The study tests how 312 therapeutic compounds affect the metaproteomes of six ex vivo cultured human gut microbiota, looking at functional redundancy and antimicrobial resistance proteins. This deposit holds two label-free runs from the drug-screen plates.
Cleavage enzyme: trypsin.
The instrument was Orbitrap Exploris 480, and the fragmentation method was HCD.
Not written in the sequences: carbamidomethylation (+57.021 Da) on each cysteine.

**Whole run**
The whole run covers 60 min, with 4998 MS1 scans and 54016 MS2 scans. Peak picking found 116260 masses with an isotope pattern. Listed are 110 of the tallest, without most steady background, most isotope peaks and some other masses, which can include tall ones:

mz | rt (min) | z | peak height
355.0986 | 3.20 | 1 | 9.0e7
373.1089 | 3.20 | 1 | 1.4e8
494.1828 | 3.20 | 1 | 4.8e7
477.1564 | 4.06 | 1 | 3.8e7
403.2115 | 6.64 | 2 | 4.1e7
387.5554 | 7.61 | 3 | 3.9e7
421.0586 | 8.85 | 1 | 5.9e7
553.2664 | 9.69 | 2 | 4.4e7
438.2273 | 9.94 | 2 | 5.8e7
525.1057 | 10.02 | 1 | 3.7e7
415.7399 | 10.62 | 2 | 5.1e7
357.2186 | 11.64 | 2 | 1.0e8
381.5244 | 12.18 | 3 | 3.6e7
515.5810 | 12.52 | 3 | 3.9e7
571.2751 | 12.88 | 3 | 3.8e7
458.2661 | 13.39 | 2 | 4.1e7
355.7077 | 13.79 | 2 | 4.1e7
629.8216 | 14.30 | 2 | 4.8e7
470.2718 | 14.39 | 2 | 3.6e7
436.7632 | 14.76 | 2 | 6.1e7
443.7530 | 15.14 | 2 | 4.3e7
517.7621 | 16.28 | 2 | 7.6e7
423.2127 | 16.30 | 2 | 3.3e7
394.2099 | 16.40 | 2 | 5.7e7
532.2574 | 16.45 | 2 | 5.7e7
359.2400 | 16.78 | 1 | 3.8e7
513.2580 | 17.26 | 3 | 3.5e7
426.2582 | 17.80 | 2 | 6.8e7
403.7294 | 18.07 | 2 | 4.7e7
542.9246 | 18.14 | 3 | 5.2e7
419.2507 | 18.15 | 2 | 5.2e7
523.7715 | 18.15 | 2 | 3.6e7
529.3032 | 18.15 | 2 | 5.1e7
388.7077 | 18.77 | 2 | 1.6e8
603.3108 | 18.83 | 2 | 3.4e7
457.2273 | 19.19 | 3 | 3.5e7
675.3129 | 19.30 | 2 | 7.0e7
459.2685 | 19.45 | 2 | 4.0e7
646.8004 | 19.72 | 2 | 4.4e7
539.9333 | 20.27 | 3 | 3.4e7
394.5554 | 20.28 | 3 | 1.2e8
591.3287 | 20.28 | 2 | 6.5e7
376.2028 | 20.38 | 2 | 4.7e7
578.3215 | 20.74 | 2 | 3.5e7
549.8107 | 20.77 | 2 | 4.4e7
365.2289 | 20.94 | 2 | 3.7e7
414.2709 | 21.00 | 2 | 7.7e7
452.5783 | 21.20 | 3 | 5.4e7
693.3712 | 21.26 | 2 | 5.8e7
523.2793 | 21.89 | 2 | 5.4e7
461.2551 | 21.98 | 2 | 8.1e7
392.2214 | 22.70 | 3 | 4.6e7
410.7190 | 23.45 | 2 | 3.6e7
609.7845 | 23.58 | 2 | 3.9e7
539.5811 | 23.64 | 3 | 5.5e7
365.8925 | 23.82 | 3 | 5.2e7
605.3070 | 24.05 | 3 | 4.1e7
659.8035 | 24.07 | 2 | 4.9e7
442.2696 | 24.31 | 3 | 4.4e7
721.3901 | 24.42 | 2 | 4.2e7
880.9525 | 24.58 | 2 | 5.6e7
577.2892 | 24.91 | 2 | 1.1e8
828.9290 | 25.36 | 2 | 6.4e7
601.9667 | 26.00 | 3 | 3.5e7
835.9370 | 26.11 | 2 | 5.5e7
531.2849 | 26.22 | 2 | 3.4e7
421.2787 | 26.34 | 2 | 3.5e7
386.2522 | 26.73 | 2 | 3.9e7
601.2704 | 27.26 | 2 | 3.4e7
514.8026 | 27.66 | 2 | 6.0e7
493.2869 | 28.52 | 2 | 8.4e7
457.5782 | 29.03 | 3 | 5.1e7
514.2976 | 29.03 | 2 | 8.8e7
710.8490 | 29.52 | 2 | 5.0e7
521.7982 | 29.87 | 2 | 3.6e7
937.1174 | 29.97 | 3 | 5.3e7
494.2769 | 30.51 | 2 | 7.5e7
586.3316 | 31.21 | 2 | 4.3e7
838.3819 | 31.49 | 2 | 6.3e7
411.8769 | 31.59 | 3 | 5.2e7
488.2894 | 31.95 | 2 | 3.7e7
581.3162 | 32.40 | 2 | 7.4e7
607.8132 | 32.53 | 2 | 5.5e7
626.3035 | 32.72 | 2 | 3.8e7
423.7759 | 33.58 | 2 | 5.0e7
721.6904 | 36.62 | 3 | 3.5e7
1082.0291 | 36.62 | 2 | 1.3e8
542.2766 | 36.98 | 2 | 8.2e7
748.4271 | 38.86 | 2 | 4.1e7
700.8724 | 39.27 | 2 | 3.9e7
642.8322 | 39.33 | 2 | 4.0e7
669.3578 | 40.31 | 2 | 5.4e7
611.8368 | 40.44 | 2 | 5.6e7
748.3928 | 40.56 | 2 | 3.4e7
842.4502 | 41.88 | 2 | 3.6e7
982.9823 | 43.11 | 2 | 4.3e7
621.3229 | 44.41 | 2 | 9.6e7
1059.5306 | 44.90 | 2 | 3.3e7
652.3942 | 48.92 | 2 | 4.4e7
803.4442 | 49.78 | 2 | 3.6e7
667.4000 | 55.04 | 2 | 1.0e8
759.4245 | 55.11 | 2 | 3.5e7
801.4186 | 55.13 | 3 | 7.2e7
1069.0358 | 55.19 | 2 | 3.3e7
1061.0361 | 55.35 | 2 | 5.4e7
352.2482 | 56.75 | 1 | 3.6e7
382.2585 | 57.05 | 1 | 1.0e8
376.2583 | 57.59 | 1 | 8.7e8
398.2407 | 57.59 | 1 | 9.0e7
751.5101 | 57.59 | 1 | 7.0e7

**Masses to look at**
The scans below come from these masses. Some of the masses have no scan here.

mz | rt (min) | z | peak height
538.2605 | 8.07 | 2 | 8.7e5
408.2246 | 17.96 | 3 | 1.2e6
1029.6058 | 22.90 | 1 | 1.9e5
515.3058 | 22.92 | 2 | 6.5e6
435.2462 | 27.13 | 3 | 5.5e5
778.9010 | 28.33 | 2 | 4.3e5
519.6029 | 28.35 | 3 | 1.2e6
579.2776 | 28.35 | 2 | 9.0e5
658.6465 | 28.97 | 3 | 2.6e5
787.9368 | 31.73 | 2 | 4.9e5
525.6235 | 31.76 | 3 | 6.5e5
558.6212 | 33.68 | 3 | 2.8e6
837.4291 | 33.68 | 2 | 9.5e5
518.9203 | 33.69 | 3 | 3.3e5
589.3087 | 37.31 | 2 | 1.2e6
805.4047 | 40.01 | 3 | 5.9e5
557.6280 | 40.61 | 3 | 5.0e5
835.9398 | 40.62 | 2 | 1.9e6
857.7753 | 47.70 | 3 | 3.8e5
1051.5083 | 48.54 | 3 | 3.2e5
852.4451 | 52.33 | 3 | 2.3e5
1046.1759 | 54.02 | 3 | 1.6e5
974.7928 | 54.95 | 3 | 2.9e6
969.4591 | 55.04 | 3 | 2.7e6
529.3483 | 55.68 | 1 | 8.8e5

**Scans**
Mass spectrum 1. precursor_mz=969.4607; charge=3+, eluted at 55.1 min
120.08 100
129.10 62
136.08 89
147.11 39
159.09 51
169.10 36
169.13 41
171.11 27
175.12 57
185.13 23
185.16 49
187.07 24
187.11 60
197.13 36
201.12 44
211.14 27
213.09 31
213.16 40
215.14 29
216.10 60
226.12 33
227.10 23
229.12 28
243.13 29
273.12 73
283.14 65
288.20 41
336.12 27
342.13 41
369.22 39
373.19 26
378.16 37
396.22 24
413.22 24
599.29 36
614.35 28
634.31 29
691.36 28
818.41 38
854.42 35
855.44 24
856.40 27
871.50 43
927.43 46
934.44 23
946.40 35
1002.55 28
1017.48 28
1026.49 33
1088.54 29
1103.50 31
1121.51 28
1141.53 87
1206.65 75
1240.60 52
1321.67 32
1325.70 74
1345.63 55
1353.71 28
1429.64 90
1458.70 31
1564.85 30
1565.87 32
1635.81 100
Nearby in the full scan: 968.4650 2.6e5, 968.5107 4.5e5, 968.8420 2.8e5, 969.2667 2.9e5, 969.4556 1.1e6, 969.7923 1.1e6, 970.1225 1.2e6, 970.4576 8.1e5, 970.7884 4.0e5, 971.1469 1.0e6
Fragment matches: 120.08 = F immonium; 129.10 = y1-18; 136.08 = Y immonium; 147.11 = y1; 159.09 = W immonium; 216.10 = b2; 273.12 = b3; 283.14 = int(PAN); 378.16 = int(TFE); 396.22 = int(IPAN); 599.29 = y4; 818.41 = y14^2; 856.40 = y6; 927.43 = y7; 1026.49 = y8; 1141.53 = y9; 1240.60 = y10; 1635.81 = y14
Hits:
* SQGMTFEYVDIPANLVDVAQEWHEK [90%]

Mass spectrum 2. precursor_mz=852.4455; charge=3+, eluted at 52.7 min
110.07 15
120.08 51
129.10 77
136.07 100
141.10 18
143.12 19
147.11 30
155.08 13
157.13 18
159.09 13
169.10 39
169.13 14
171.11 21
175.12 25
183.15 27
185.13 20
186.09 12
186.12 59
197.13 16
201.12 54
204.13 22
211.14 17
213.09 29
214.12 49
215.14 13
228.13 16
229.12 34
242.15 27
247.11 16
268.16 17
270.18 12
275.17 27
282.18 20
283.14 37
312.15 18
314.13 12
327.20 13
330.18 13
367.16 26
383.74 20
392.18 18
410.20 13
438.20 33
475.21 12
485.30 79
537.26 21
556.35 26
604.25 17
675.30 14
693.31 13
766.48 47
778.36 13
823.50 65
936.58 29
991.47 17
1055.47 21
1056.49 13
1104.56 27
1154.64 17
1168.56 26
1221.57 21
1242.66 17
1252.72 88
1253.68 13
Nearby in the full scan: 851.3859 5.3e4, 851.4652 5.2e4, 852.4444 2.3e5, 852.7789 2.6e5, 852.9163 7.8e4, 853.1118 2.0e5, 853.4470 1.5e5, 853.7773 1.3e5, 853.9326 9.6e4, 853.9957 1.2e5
Fragment matches: 129.10 = y1-18; 136.07 = Y immonium; 147.11 = y1; 186.12 = y2-18; 201.12 = a2; 204.13 = y2; 229.12 = b2; 242.15 = int(LAG); 268.16 = int(LGP); 275.17 = y3; 282.18 = int(PIA); 283.14 = int(PAN); 314.13 = int(PDT); 383.74 = y8^2; 392.18 = b3; 475.21 = b4-18; 485.30 = y5; 556.35 = y6; 604.25 = b5-18; 675.30 = b6-18; 693.31 = b6; 766.48 = y8; 823.50 = y9; 936.58 = y10; 1055.47 = b10-17; 1154.64 = y12
Hits:
* DIYTEAPANPDTLSMLGPIAPLAGK [90%]

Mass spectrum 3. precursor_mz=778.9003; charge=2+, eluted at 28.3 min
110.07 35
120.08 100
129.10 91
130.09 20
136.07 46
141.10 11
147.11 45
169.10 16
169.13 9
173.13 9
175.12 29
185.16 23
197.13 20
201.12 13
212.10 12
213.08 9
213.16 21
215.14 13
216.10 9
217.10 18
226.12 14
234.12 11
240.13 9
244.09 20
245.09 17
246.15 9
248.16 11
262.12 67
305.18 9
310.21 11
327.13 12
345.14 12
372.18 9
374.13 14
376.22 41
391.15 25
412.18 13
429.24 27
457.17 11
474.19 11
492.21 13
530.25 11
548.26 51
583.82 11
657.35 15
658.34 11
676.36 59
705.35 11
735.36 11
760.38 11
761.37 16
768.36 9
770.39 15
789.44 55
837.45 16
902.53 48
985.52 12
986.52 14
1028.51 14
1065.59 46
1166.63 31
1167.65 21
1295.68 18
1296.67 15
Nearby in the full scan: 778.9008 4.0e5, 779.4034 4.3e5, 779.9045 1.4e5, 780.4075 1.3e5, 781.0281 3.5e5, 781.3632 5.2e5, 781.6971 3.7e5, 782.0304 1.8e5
Fragment matches: 120.08 = F immonium; 129.10 = y1-18; 130.09 = y1-17; 136.07 = Y immonium; 147.11 = y1; 216.10 = int(NE-28); 234.12 = a2; 244.09 = int(NE); 245.09 = b2-17; 248.16 = y2; 262.12 = b2; 305.18 = y3; 327.13 = int(NET-18); 345.14 = int(NET); 374.13 = b3-17; 376.22 = y4; 391.15 = b3; 474.19 = b4-18; 492.21 = b4; 530.25 = y6-18; 548.26 = y6; 583.82 = y11^2; 658.34 = y7-18; 676.36 = y7; 705.35 = y13^2; 768.36 = b6; 770.39 = p-17^2; 789.44 = y8; 902.53 = y9; 1065.59 = y10; 1166.63 = y11; 1295.68 = y12
Hits:
* FNETYLLKGDAGTK [99%]

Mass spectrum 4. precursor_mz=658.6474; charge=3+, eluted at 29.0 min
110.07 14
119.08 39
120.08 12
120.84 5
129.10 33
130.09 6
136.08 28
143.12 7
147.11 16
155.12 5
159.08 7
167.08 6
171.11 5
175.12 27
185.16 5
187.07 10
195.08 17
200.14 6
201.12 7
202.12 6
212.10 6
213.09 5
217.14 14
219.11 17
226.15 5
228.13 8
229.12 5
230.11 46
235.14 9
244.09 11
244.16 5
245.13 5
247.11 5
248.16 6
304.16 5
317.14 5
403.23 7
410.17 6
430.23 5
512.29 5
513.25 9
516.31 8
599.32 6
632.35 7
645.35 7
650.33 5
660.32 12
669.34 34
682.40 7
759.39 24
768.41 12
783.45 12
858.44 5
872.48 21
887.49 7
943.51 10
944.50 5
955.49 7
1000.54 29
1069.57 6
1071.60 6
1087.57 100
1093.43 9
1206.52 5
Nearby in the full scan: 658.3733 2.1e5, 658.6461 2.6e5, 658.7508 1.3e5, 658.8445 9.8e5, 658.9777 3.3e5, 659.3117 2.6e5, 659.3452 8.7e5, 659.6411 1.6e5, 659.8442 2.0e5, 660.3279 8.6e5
Fragment matches: 110.07 = H immonium; 175.12 = y1; 513.25 = y4; 669.34 = y6; 768.41 = y7; 1093.43 = b9; 1206.52 = b10
Hits:
* QMNDEIHQN(-nh3)LVGVSNHR [15%]
* QMN(-nh3)DEIHQNLVGVSNHR [10%]
* QMNDEIHQ(-nh3)NLVGVSNHR [5%]
* Q(-nh3)MNDEIHQNLVGVSNHR [5%]

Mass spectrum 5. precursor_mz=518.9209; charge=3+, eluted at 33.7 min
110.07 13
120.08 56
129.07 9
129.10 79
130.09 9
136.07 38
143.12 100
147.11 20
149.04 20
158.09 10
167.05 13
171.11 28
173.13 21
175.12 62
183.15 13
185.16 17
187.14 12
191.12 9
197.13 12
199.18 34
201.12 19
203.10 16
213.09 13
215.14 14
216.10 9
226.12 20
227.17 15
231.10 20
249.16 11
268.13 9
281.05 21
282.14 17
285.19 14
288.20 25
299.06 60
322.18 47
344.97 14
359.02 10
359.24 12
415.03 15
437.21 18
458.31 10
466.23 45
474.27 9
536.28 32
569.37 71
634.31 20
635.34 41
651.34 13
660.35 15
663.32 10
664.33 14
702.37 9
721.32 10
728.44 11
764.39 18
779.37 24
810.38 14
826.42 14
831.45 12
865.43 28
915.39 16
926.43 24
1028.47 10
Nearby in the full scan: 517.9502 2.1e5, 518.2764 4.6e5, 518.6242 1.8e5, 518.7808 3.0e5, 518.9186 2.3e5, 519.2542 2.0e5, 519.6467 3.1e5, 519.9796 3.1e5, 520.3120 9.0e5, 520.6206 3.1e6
Fragment matches: 120.08 = F immonium; 158.09 = y1-17; 173.13 = a2; 175.12 = y1; 201.12 = b2; 322.18 = y2; 437.21 = y3; 926.43 = y7
Hits:
* ISQGDKFDLNDFR [90%]

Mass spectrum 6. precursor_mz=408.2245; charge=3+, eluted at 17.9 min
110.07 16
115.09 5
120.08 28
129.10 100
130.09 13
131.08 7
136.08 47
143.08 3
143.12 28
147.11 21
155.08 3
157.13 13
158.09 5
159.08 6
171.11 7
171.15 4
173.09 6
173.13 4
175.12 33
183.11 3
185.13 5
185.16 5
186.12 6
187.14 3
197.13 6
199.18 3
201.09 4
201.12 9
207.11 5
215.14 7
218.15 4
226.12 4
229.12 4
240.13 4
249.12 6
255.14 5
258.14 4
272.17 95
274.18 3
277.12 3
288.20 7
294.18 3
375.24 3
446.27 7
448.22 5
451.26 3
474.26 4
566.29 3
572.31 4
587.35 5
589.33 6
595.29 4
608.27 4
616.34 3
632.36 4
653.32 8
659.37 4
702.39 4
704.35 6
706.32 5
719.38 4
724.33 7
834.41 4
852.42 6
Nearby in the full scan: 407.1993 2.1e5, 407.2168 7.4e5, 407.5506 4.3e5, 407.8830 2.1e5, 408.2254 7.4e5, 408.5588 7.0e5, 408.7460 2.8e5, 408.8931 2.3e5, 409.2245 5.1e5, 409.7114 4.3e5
Fragment matches: none made
Hits: unknown

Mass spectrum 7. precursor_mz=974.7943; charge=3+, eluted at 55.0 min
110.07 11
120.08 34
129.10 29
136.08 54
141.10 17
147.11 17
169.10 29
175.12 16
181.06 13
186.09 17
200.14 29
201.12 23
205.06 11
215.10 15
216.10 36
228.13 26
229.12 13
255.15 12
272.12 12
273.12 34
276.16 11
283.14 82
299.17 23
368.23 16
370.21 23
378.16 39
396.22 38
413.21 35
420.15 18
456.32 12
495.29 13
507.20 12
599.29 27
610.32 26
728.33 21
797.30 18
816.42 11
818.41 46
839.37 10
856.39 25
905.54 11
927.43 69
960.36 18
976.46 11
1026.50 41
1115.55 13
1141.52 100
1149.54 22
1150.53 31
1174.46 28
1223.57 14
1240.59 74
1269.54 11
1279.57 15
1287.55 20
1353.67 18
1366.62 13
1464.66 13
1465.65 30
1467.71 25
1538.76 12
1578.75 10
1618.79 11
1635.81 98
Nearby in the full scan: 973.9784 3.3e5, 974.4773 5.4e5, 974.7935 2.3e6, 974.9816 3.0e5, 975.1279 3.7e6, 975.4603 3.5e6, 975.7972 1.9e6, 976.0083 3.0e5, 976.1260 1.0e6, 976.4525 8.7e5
Relative to scan 1, the neutral mass is about 16.00 Da heavier. The peaks in common include scan 1's y4, y6, y7, y8, y9, y10, y14 and y14^2.
Fragment matches: 110.07 = H immonium; 120.08 = F immonium; 129.10 = y1-18; 136.08 = Y immonium; 141.10 = int(PA-28); 147.11 = y1; 169.10 = int(PA); 186.09 = int(QG); 200.14 = int(NL-28); 201.12 = int(DI-28); 205.06 = int(GM(ox)); 215.10 = int(VD); 216.10 = b2; 228.13 = int(NL); 229.12 = int(DI); 273.12 = b3; 276.16 = y2; 283.14 = int(PAN); 299.17 = int(ANL); 378.16 = int(TFE); 396.22 = int(IPAN); 413.21 = y3; 420.15 = b4; 495.29 = int(PANLV); 507.20 = int(EYVD); 599.29 = y4; 610.32 = int(PANLVD); 728.33 = y5; 797.30 = b7; 818.41 = y14^2; 839.37 = y6-17; 856.39 = y6; 927.43 = y7; 960.36 = b8; 1026.50 = y8; 1141.52 = y9; 1174.46 = b10; 1223.57 = y10-17; 1240.59 = y10; 1269.54 = b11-18; 1287.55 = b11; 1353.67 = y11; 1467.71 = y12; 1538.76 = y13; 1618.79 = y14-17; 1635.81 = y14
Hits:
* SQGM(ox)TFEYVDIPANLVDVAQEWHEK [99%]

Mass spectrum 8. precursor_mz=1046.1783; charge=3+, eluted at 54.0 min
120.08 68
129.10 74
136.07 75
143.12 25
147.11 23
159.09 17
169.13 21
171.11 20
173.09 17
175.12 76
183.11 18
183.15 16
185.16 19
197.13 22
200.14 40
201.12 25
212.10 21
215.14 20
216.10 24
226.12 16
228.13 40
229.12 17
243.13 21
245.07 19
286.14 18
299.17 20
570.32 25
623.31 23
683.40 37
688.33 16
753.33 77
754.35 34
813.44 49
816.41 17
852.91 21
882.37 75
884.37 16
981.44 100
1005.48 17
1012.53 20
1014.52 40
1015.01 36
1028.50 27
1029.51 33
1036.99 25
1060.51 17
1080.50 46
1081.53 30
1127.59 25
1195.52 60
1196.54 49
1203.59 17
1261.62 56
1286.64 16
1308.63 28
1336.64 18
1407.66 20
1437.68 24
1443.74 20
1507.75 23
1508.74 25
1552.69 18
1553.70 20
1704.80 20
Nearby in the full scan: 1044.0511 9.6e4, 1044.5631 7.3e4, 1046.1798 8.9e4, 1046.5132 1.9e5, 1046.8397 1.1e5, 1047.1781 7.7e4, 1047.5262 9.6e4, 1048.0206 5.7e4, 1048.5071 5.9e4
Fragment matches: 120.08 = F immonium; 129.10 = a2; 175.12 = y1; 216.10 = int(GTG); 286.14 = int(EGV); 299.17 = int(GLQ); 570.32 = b6; 683.40 = b7; 753.33 = y6; 882.37 = y7; 981.44 = y8; 1028.50 = b20^2; 1080.50 = y9; 1127.59 = b11; 1195.52 = y10; 1308.63 = y11; 1437.68 = y12; 1552.69 = y13; 1553.70 = y13 iso1
Hits:
* VGKEGVITVEDGTGLQDELDVVEGMQFDR as its M+1 isotope [60%]
* VGKEGVITVEDGTGLEDELDVVEGMQFDR [30%]

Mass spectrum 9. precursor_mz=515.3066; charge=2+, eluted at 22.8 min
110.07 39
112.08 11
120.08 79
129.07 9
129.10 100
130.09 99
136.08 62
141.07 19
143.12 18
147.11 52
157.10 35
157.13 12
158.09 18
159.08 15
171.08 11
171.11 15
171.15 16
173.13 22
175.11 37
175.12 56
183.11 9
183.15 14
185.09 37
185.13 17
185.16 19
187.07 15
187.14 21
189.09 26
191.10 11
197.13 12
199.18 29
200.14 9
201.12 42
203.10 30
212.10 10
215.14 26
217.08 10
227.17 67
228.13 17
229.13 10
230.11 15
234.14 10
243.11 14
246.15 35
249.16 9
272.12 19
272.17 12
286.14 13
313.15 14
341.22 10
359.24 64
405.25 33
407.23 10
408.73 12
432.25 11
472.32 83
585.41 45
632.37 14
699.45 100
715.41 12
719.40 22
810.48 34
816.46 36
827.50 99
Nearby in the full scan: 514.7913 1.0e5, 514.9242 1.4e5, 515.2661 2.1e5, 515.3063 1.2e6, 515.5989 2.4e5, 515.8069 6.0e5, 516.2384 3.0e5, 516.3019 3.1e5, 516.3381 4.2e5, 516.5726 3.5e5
Fragment matches: 158.09 = y1-17; 175.11 = a2; 175.12 = y1; 185.09 = b2-18; 203.10 = b2; 229.13 = y2-17; 246.15 = y2; 313.15 = b3-18; 341.22 = int(NLI); 359.24 = y3; 472.32 = y4; 585.41 = y5; 699.45 = y6; 810.48 = y7-17; 827.50 = y7
Hits:
* TTQNLIIAR [99%]

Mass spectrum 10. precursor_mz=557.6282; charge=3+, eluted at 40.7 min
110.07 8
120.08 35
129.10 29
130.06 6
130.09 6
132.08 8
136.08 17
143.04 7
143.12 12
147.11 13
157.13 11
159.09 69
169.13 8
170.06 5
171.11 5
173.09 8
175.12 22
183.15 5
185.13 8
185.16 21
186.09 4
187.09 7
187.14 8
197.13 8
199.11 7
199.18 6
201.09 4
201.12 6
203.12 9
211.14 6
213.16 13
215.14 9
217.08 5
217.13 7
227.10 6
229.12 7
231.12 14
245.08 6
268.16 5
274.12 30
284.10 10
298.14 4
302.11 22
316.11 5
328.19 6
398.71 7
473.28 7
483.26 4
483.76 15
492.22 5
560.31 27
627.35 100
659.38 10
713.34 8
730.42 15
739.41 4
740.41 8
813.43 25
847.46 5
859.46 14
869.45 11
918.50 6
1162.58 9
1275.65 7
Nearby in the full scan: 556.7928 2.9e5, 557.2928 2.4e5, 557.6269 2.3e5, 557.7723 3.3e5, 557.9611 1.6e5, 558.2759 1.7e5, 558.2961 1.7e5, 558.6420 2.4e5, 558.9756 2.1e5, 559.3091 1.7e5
Fragment matches: 175.12 = y1; 185.16 = a2; 213.16 = b2; 473.28 = y4; 560.31 = y5; 659.38 = y6; 713.34 = b7; 730.42 = y7; 859.46 = y8
Hits:
* VIGQDEAVEAVSNAIR [99%]

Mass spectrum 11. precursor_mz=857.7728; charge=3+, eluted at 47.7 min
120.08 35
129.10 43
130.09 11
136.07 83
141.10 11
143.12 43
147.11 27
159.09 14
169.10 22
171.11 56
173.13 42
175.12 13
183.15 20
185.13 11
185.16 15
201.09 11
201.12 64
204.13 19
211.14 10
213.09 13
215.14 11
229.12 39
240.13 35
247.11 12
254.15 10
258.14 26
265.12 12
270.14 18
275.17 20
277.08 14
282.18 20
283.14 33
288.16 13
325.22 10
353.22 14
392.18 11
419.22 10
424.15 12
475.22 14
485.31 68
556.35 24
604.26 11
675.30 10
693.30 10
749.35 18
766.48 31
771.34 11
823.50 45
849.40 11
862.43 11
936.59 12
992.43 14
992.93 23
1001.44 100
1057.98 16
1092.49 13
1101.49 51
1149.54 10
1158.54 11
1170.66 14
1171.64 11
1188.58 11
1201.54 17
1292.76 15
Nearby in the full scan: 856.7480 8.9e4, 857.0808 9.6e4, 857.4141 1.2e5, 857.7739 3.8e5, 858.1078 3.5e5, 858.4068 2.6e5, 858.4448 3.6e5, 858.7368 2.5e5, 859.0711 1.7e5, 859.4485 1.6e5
Relative to scan 2, the neutral mass is about 15.98 Da heavier. The peaks in common include scan 2's y1, y2, y3, y5, y6, y8, y9 and y10.
Fragment matches: 129.10 = y1-18; 130.09 = y1-17; 136.07 = Y immonium; 147.11 = y1; 201.12 = a2; 204.13 = y2; 229.12 = b2; 240.13 = int(APA); 258.14 = y3-17; 275.17 = y3; 282.18 = int(PIA); 283.14 = int(PAN); 353.22 = int(APLA); 392.18 = b3; 475.22 = b4-18; 485.31 = y5; 556.35 = y6; 604.26 = b5-18; 675.30 = b6-18; 693.30 = b6; 766.48 = y8; 823.50 = y9; 936.59 = y10; 1170.66 = y12
Hits:
* DIYTEAPANPDTLSM(ox)LGPIAPLAGK [99%]

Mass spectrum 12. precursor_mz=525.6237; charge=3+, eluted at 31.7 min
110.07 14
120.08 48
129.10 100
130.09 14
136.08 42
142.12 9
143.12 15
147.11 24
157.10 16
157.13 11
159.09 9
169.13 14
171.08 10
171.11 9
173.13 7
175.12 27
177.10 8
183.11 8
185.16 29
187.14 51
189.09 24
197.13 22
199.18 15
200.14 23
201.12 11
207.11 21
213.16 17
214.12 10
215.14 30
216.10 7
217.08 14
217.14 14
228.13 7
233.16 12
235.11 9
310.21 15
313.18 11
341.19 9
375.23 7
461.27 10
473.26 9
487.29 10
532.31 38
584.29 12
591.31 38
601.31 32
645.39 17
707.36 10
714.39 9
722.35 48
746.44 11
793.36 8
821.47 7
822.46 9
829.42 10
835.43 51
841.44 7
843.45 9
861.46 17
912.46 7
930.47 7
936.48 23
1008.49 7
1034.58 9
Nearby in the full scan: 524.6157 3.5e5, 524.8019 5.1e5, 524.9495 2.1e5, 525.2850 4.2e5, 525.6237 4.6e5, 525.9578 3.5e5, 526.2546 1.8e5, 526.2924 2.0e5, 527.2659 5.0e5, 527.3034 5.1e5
Fragment matches: 129.10 = y1-18; 130.09 = y1-17; 147.11 = y1; 183.11 = b2-17; 200.14 = b2; 461.27 = y4; 473.26 = b4; 532.31 = y5; 601.31 = b6; 645.39 = y6; 714.39 = b7; 746.44 = y7; 829.42 = b8; 843.45 = y8-18; 861.46 = y8; 912.46 = b9-18; 930.47 = b9
Hits:
* KALCAGIDTLANTVK [99%]
Probable co-eluting peptide: LTLMSESLR, charge 2, m/z 525.29; its peaks: 175.12 = y1; 215.14 = b2; 375.23 = y3; 591.31 = y5; 722.35 = y6; 835.43 = y7; 936.48 = y8

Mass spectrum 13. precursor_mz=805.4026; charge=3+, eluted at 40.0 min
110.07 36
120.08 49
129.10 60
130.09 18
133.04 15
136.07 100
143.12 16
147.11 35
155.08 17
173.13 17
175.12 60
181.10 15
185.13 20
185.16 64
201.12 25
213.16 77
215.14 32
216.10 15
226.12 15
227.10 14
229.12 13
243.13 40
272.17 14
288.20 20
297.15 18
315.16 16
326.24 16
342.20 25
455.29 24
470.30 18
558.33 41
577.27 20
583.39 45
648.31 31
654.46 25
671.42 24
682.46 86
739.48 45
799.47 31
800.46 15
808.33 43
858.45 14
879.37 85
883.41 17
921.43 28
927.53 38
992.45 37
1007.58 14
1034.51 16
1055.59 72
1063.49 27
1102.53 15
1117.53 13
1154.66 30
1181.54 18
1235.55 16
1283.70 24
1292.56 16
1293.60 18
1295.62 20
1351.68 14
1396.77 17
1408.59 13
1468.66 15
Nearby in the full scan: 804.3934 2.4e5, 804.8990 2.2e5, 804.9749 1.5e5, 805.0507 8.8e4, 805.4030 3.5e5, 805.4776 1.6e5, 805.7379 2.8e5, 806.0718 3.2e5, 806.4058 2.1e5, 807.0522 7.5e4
Fragment matches: 120.08 = b2-17^2; 133.04 = C(cam) immonium; 175.12 = y1; 288.20 = y2; 326.24 = int(LLV); 470.30 = b4; 577.27 = y4; 583.39 = b5; 648.31 = y5; 654.46 = a6; 682.46 = b6; 739.48 = b7; 808.33 = y6; 879.37 = y7; 992.45 = y8; 1007.58 = b10; 1063.49 = y9; 1235.55 = y11; 1292.56 = y12; 1351.68 = b14
Hits:
* RVTLLVGPGNN(deam)GGDALACACELR [95%]

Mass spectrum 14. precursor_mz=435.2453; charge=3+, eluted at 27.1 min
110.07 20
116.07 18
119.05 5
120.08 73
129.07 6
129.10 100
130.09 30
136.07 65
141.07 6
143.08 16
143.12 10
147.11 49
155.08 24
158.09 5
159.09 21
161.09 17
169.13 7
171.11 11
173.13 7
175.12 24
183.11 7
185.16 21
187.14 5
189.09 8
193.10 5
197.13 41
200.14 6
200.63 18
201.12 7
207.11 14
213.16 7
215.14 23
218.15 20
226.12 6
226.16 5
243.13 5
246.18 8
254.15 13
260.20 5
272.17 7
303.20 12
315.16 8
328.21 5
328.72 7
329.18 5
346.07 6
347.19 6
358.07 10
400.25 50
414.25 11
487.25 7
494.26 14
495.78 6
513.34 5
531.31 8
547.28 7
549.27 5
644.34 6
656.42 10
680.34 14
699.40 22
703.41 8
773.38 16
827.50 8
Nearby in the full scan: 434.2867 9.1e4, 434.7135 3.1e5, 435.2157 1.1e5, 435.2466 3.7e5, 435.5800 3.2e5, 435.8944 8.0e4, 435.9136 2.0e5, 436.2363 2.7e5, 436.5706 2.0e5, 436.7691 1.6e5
Fragment matches: 129.10 = y1-18; 130.09 = y1-17; 136.07 = Y immonium; 147.11 = y1; 200.63 = y4^2; 215.14 = a2; 243.13 = b2; 246.18 = y2; 254.15 = int(PGV); 303.20 = y3; 315.16 = int(KGE); 400.25 = y4; 414.25 = y8^2; 495.78 = y9^2; 513.34 = y5; 531.31 = y10^2; 644.34 = b6-18; 699.40 = y7; 773.38 = b7-18; 827.50 = y8
Hits:
* ELAYKGEIPGVK [99%]

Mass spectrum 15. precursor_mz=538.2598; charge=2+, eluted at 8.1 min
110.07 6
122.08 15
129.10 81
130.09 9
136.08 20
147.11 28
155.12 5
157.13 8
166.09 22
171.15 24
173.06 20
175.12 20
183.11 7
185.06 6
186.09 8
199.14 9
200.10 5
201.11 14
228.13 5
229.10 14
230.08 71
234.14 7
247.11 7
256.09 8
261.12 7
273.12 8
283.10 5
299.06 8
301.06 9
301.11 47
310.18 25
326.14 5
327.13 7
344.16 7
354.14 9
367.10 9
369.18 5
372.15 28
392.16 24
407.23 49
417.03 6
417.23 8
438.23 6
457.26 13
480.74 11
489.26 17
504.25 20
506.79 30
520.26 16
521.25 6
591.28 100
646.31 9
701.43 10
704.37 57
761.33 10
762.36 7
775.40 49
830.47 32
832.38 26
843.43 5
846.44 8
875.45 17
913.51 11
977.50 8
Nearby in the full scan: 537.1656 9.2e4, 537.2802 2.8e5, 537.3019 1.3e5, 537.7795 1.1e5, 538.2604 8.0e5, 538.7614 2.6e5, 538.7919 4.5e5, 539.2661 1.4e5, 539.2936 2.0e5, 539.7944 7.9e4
Fragment matches: 173.06 = b2; 175.12 = y1; 186.09 = int(GGA); 200.10 = int(GAA); 230.08 = b3; 273.12 = a4; 283.10 = b4-18; 301.11 = b4; 344.16 = a5; 354.14 = b5-18; 372.15 = b5; 480.74 = y11^2; 504.25 = y5; 591.28 = y6; 704.37 = y7; 775.40 = y8; 846.44 = y9
Hits:
* DGGAAISSGNAR [99%]

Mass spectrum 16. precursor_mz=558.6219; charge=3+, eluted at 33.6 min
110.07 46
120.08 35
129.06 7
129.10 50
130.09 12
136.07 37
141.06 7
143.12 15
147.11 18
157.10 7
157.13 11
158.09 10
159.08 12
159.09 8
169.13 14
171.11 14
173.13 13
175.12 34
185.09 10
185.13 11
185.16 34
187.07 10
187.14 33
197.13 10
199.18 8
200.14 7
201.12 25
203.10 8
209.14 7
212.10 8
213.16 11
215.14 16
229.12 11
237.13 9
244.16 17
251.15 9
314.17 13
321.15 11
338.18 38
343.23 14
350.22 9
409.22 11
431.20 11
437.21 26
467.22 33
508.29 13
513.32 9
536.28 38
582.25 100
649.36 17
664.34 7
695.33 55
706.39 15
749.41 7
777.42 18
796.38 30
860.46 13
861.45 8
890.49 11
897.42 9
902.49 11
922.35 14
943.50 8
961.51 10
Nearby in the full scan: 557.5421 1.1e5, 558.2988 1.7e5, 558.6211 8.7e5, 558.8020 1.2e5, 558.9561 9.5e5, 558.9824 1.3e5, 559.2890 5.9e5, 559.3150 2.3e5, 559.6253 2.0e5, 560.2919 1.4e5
Fragment matches: 110.07 = H immonium; 129.06 = int(GA); 136.07 = Y immonium; 143.12 = int(IG-28); 158.09 = y1-17; 159.08 = a2; 171.11 = int(IG); 175.12 = y1; 185.09 = int(TT-18); 185.16 = int(VI-28); 187.07 = b2; 187.14 = int(TL-28); 197.13 = int(TL-18); 201.12 = int(LD-28); 203.10 = int(TT); 209.14 = int(HV-28); 213.16 = int(VI); 215.14 = int(TL); 229.12 = int(LD); 237.13 = int(HV); 251.15 = int(LH); 321.15 = y2-17; 338.18 = y2; 350.22 = int(LHV); 409.22 = a4; 437.21 = b4; 467.22 = y3; 508.29 = a5; 536.28 = b5; 582.25 = y4; 649.36 = b6; 695.33 = y5; 706.39 = b7; 777.42 = b8; 796.38 = y6; 860.46 = b9-18; 897.42 = y7; 961.51 = b10-18
Hits:
* GELHVIGATTLDEYR [99%]

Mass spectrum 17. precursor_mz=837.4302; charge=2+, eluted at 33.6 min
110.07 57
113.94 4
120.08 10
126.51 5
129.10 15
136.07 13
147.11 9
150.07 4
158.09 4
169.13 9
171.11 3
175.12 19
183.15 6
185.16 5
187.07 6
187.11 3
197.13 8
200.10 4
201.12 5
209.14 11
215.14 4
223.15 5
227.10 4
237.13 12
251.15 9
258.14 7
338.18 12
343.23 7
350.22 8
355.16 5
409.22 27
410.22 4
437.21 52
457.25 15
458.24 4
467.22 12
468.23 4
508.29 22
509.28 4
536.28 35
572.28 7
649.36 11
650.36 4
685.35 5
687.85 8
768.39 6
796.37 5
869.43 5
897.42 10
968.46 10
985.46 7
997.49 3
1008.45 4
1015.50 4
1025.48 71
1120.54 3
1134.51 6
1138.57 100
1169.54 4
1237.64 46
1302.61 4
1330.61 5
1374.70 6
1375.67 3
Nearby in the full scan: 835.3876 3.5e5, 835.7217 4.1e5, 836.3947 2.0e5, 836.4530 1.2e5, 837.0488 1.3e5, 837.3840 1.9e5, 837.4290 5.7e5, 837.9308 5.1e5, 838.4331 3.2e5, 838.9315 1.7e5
Same neutral mass as scan 16, at another charge and at about the same time. Recurring here: that scan's b4, b5, b6, y1, y2, y3, y6 and y7.
Fragment matches: 110.07 = H immonium; 136.07 = Y immonium; 158.09 = y1-17; 171.11 = int(IG); 175.12 = y1; 187.07 = b2; 197.13 = int(TL-18); 209.14 = int(HV-28); 215.14 = int(TL); 223.15 = int(LH-28); 237.13 = int(HV); 251.15 = int(LH); 338.18 = y2; 350.22 = int(LHV); 409.22 = a4; 437.21 = b4; 467.22 = y3; 508.29 = a5; 536.28 = b5; 649.36 = b6; 687.85 = y12^2; 796.37 = y6; 897.42 = y7; 968.46 = y8; 1008.45 = y9-17; 1025.48 = y9; 1138.57 = y10; 1237.64 = y11; 1374.70 = y12
Hits:
* GELHVIGATTLDEYR [99%]

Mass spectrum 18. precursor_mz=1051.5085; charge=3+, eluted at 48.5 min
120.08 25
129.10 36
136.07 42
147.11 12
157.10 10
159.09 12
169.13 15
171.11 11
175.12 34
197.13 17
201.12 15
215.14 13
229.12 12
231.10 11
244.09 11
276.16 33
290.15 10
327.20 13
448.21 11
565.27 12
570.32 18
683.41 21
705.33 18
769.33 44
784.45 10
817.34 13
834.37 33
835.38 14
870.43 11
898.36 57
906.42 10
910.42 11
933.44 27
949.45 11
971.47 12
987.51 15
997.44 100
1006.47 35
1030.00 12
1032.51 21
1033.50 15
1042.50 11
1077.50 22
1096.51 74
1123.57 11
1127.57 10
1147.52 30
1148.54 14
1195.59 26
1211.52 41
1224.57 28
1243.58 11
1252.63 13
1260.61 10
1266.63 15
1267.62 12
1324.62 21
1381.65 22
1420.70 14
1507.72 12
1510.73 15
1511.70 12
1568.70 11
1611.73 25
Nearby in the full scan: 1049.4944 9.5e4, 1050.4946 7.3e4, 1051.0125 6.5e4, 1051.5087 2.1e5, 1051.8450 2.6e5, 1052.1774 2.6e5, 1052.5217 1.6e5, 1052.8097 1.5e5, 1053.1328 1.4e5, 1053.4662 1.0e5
Fragment matches: 120.08 = F immonium; 129.10 = a2; 157.10 = b2; 171.11 = int(GL); 175.12 = y1; 197.13 = int(IT-18); 201.12 = int(TV); 215.14 = int(IT); 229.12 = int(VE); 290.15 = y2; 565.27 = y4; 570.32 = b6; 683.41 = b7; 705.33 = y6-64; 769.33 = y6; 784.45 = b8; 834.37 = y7-64; 898.36 = y7; 906.42 = b18-17^2; 933.44 = y8-64; 997.44 = y8; 1096.51 = y9; 1211.52 = y10; 1260.61 = y11-64; 1324.62 = y11; 1568.70 = y13
Hits:
* VGKEGVITVEDGTGLEDELDVVEGM(ox)QFDR [50%]
* VGKEGVITVEDGTGLQDELDVVEGM(ox)QFDR as its M+1 isotope [40%]
* VGKEGVITVEEGSGLENELDVVEGM(ox)QFDR as its M+1 isotope [5%]
Probable co-eluting peptide: GVLGYTEDAVVSSDFLGDTR, charge 2, m/z 1051.01; its peaks: 276.16 = y2; 327.20 = b4; 448.21 = y4; 835.38 = b8; 910.42 = y8; 1195.59 = y11; 1266.63 = y12; 1381.65 = y13

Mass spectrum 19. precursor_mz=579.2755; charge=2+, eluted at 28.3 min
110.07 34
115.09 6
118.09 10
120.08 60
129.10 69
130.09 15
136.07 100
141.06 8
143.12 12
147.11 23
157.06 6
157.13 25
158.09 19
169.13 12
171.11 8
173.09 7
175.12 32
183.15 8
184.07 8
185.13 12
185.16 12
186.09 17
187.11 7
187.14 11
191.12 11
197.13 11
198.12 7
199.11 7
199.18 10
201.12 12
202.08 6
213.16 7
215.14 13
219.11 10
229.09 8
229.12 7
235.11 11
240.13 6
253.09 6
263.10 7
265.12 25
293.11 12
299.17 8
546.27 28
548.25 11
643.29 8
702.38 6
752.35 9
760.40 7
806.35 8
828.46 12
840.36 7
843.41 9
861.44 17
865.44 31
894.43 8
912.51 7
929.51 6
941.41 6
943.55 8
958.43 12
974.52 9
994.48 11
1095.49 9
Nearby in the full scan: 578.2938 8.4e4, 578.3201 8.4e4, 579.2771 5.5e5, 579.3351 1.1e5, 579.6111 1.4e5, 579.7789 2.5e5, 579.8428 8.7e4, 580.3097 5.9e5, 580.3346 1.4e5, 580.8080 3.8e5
Fragment matches: 118.09 = y1; 136.07 = Y immonium; 171.11 = y2-18; 265.12 = a2; 293.11 = b2; 752.35 = y6; 865.44 = y7; 994.48 = y8
Hits:
* YEIDREYAV [70%]

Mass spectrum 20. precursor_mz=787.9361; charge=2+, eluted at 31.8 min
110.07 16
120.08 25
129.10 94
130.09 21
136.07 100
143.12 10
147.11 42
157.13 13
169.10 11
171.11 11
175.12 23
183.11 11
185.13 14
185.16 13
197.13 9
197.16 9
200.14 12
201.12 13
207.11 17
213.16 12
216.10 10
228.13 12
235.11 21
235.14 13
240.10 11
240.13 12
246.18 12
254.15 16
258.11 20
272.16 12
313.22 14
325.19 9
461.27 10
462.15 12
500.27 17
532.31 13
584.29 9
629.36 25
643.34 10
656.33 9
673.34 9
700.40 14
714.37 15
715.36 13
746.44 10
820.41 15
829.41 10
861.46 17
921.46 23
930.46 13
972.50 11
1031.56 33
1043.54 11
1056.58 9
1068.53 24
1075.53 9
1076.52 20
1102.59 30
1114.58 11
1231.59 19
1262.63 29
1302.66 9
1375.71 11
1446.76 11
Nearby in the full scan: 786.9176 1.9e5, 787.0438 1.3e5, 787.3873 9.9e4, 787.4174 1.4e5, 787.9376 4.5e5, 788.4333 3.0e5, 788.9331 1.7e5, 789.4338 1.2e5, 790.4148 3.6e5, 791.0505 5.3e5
The same neutral mass as scan 12, in a different charge state and at about the same time. Shared peaks include that scan's b2, b8, b9, y1, y4, y5, y7 and y8.
Fragment matches: 129.10 = y1-18; 130.09 = y1-17; 147.11 = y1; 183.11 = b2-17; 200.14 = b2; 246.18 = y2; 313.22 = b3; 461.27 = y4; 532.31 = y5; 656.33 = b13-18^2; 715.36 = y14-17^2; 746.44 = y7; 829.41 = b8; 861.46 = y8; 930.46 = b9; 1031.56 = y10; 1043.54 = b10; 1102.59 = y11; 1114.58 = b11; 1262.63 = y12; 1375.71 = y13; 1446.76 = y14
Hits:
* KALCAGIDTLANTVK [99%]

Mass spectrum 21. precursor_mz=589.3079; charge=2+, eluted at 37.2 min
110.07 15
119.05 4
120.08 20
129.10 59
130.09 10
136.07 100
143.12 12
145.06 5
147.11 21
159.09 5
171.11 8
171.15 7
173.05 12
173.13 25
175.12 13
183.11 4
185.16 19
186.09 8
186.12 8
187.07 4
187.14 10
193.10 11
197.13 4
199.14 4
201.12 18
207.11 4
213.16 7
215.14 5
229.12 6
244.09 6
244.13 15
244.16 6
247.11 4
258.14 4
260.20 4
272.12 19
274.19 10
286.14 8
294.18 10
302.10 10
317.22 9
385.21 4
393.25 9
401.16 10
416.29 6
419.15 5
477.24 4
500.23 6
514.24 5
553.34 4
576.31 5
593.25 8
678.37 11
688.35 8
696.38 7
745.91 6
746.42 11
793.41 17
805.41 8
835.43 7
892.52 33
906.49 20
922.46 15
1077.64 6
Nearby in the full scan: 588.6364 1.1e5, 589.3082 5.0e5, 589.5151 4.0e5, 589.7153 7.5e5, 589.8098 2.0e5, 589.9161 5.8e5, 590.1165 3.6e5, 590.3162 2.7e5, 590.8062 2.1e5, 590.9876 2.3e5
Fragment matches: 120.08 = F immonium; 129.10 = y1-18; 130.09 = y1-17; 145.06 = a2; 147.11 = y1; 173.05 = b2; 244.13 = a3; 272.12 = b3; 286.14 = int(LDG); 294.18 = y2; 302.10 = int(DGE); 385.21 = b4; 393.25 = y3; 401.16 = int(DGEV); 500.23 = b5; 678.37 = y6; 793.41 = y7; 906.49 = y8
Hits:
* DGVLDGEVVFK [99%]
Probable co-eluting peptide: VLKDEGYIDGYTVVANEGKPELHVGLK, charge 5, m/z 589.52; its peaks: 213.16 = b2; 260.20 = y2; 317.22 = y3; 416.29 = y4; 553.34 = y5; 805.41 = b7; 892.52 = y8; 1077.64 = y10

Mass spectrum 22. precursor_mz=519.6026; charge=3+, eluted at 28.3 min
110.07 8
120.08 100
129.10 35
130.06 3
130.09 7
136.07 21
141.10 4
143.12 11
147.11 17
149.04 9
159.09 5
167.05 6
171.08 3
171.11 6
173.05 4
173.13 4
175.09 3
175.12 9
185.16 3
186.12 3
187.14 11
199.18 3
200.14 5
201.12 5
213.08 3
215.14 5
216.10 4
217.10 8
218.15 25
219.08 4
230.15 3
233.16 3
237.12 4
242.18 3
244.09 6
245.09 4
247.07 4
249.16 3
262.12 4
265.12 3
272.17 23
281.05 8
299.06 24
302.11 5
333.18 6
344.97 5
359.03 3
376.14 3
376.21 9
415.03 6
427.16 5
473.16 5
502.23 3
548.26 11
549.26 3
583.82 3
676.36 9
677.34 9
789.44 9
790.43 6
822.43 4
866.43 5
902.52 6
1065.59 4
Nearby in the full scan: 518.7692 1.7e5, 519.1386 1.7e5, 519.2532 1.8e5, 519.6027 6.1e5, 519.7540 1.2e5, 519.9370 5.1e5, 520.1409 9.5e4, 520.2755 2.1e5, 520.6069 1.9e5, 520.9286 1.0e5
Same neutral mass as scan 3, in a different charge state and at about the same time. Shared peaks include scan 3's y1, y4, y6, y7, y8, y9, y10 and y11^2.
Fragment matches: 120.08 = F immonium; 129.10 = y1-18; 130.09 = y1-17; 136.07 = Y immonium; 147.11 = y1; 230.15 = y2-18; 237.12 = y5-18^2; 244.09 = int(GDA); 245.09 = b2-17; 262.12 = b2; 376.21 = y4; 548.26 = y6; 583.82 = y11^2; 676.36 = y7; 789.44 = y8; 902.52 = y9; 1065.59 = y10
Hits:
* FNETYLLKGDAGTK [99%]

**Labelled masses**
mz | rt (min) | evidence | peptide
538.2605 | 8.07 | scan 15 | DGGAAISSGNAR
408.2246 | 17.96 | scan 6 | not assigned
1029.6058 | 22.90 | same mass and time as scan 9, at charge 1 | TTQNLIIAR
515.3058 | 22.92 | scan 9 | TTQNLIIAR
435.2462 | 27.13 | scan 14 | ELAYKGEIPGVK
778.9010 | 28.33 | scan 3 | FNETYLLKGDAGTK
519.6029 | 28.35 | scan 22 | FNETYLLKGDAGTK
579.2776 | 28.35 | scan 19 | YEIDREYAV (uncertain)
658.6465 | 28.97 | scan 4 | QMNDEIHQN(-nh3)LVGVSNHR (only a guess)
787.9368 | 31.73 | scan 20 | KALCAGIDTLANTVK
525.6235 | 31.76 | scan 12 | KALCAGIDTLANTVK
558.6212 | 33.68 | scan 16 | GELHVIGATTLDEYR
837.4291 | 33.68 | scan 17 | GELHVIGATTLDEYR
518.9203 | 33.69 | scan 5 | ISQGDKFDLNDFR
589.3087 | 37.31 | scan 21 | DGVLDGEVVFK
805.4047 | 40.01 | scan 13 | RVTLLVGPGNN(deam)GGDALACACELR
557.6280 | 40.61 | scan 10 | VIGQDEAVEAVSNAIR
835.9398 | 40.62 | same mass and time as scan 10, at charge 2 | VIGQDEAVEAVSNAIR
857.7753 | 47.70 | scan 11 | DIYTEAPANPDTLSM(ox)LGPIAPLAGK
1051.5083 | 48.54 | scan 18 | VGKEGVITVEDGTGLEDELDVVEGM(ox)QFDR (uncertain)
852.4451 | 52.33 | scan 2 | DIYTEAPANPDTLSMLGPIAPLAGK
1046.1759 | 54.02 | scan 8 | VGKEGVITVEDGTGLQDELDVVEGMQFDR as its M+1 isotope (uncertain)
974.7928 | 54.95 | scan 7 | SQGM(ox)TFEYVDIPANLVDVAQEWHEK
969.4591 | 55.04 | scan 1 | SQGMTFEYVDIPANLVDVAQEWHEK
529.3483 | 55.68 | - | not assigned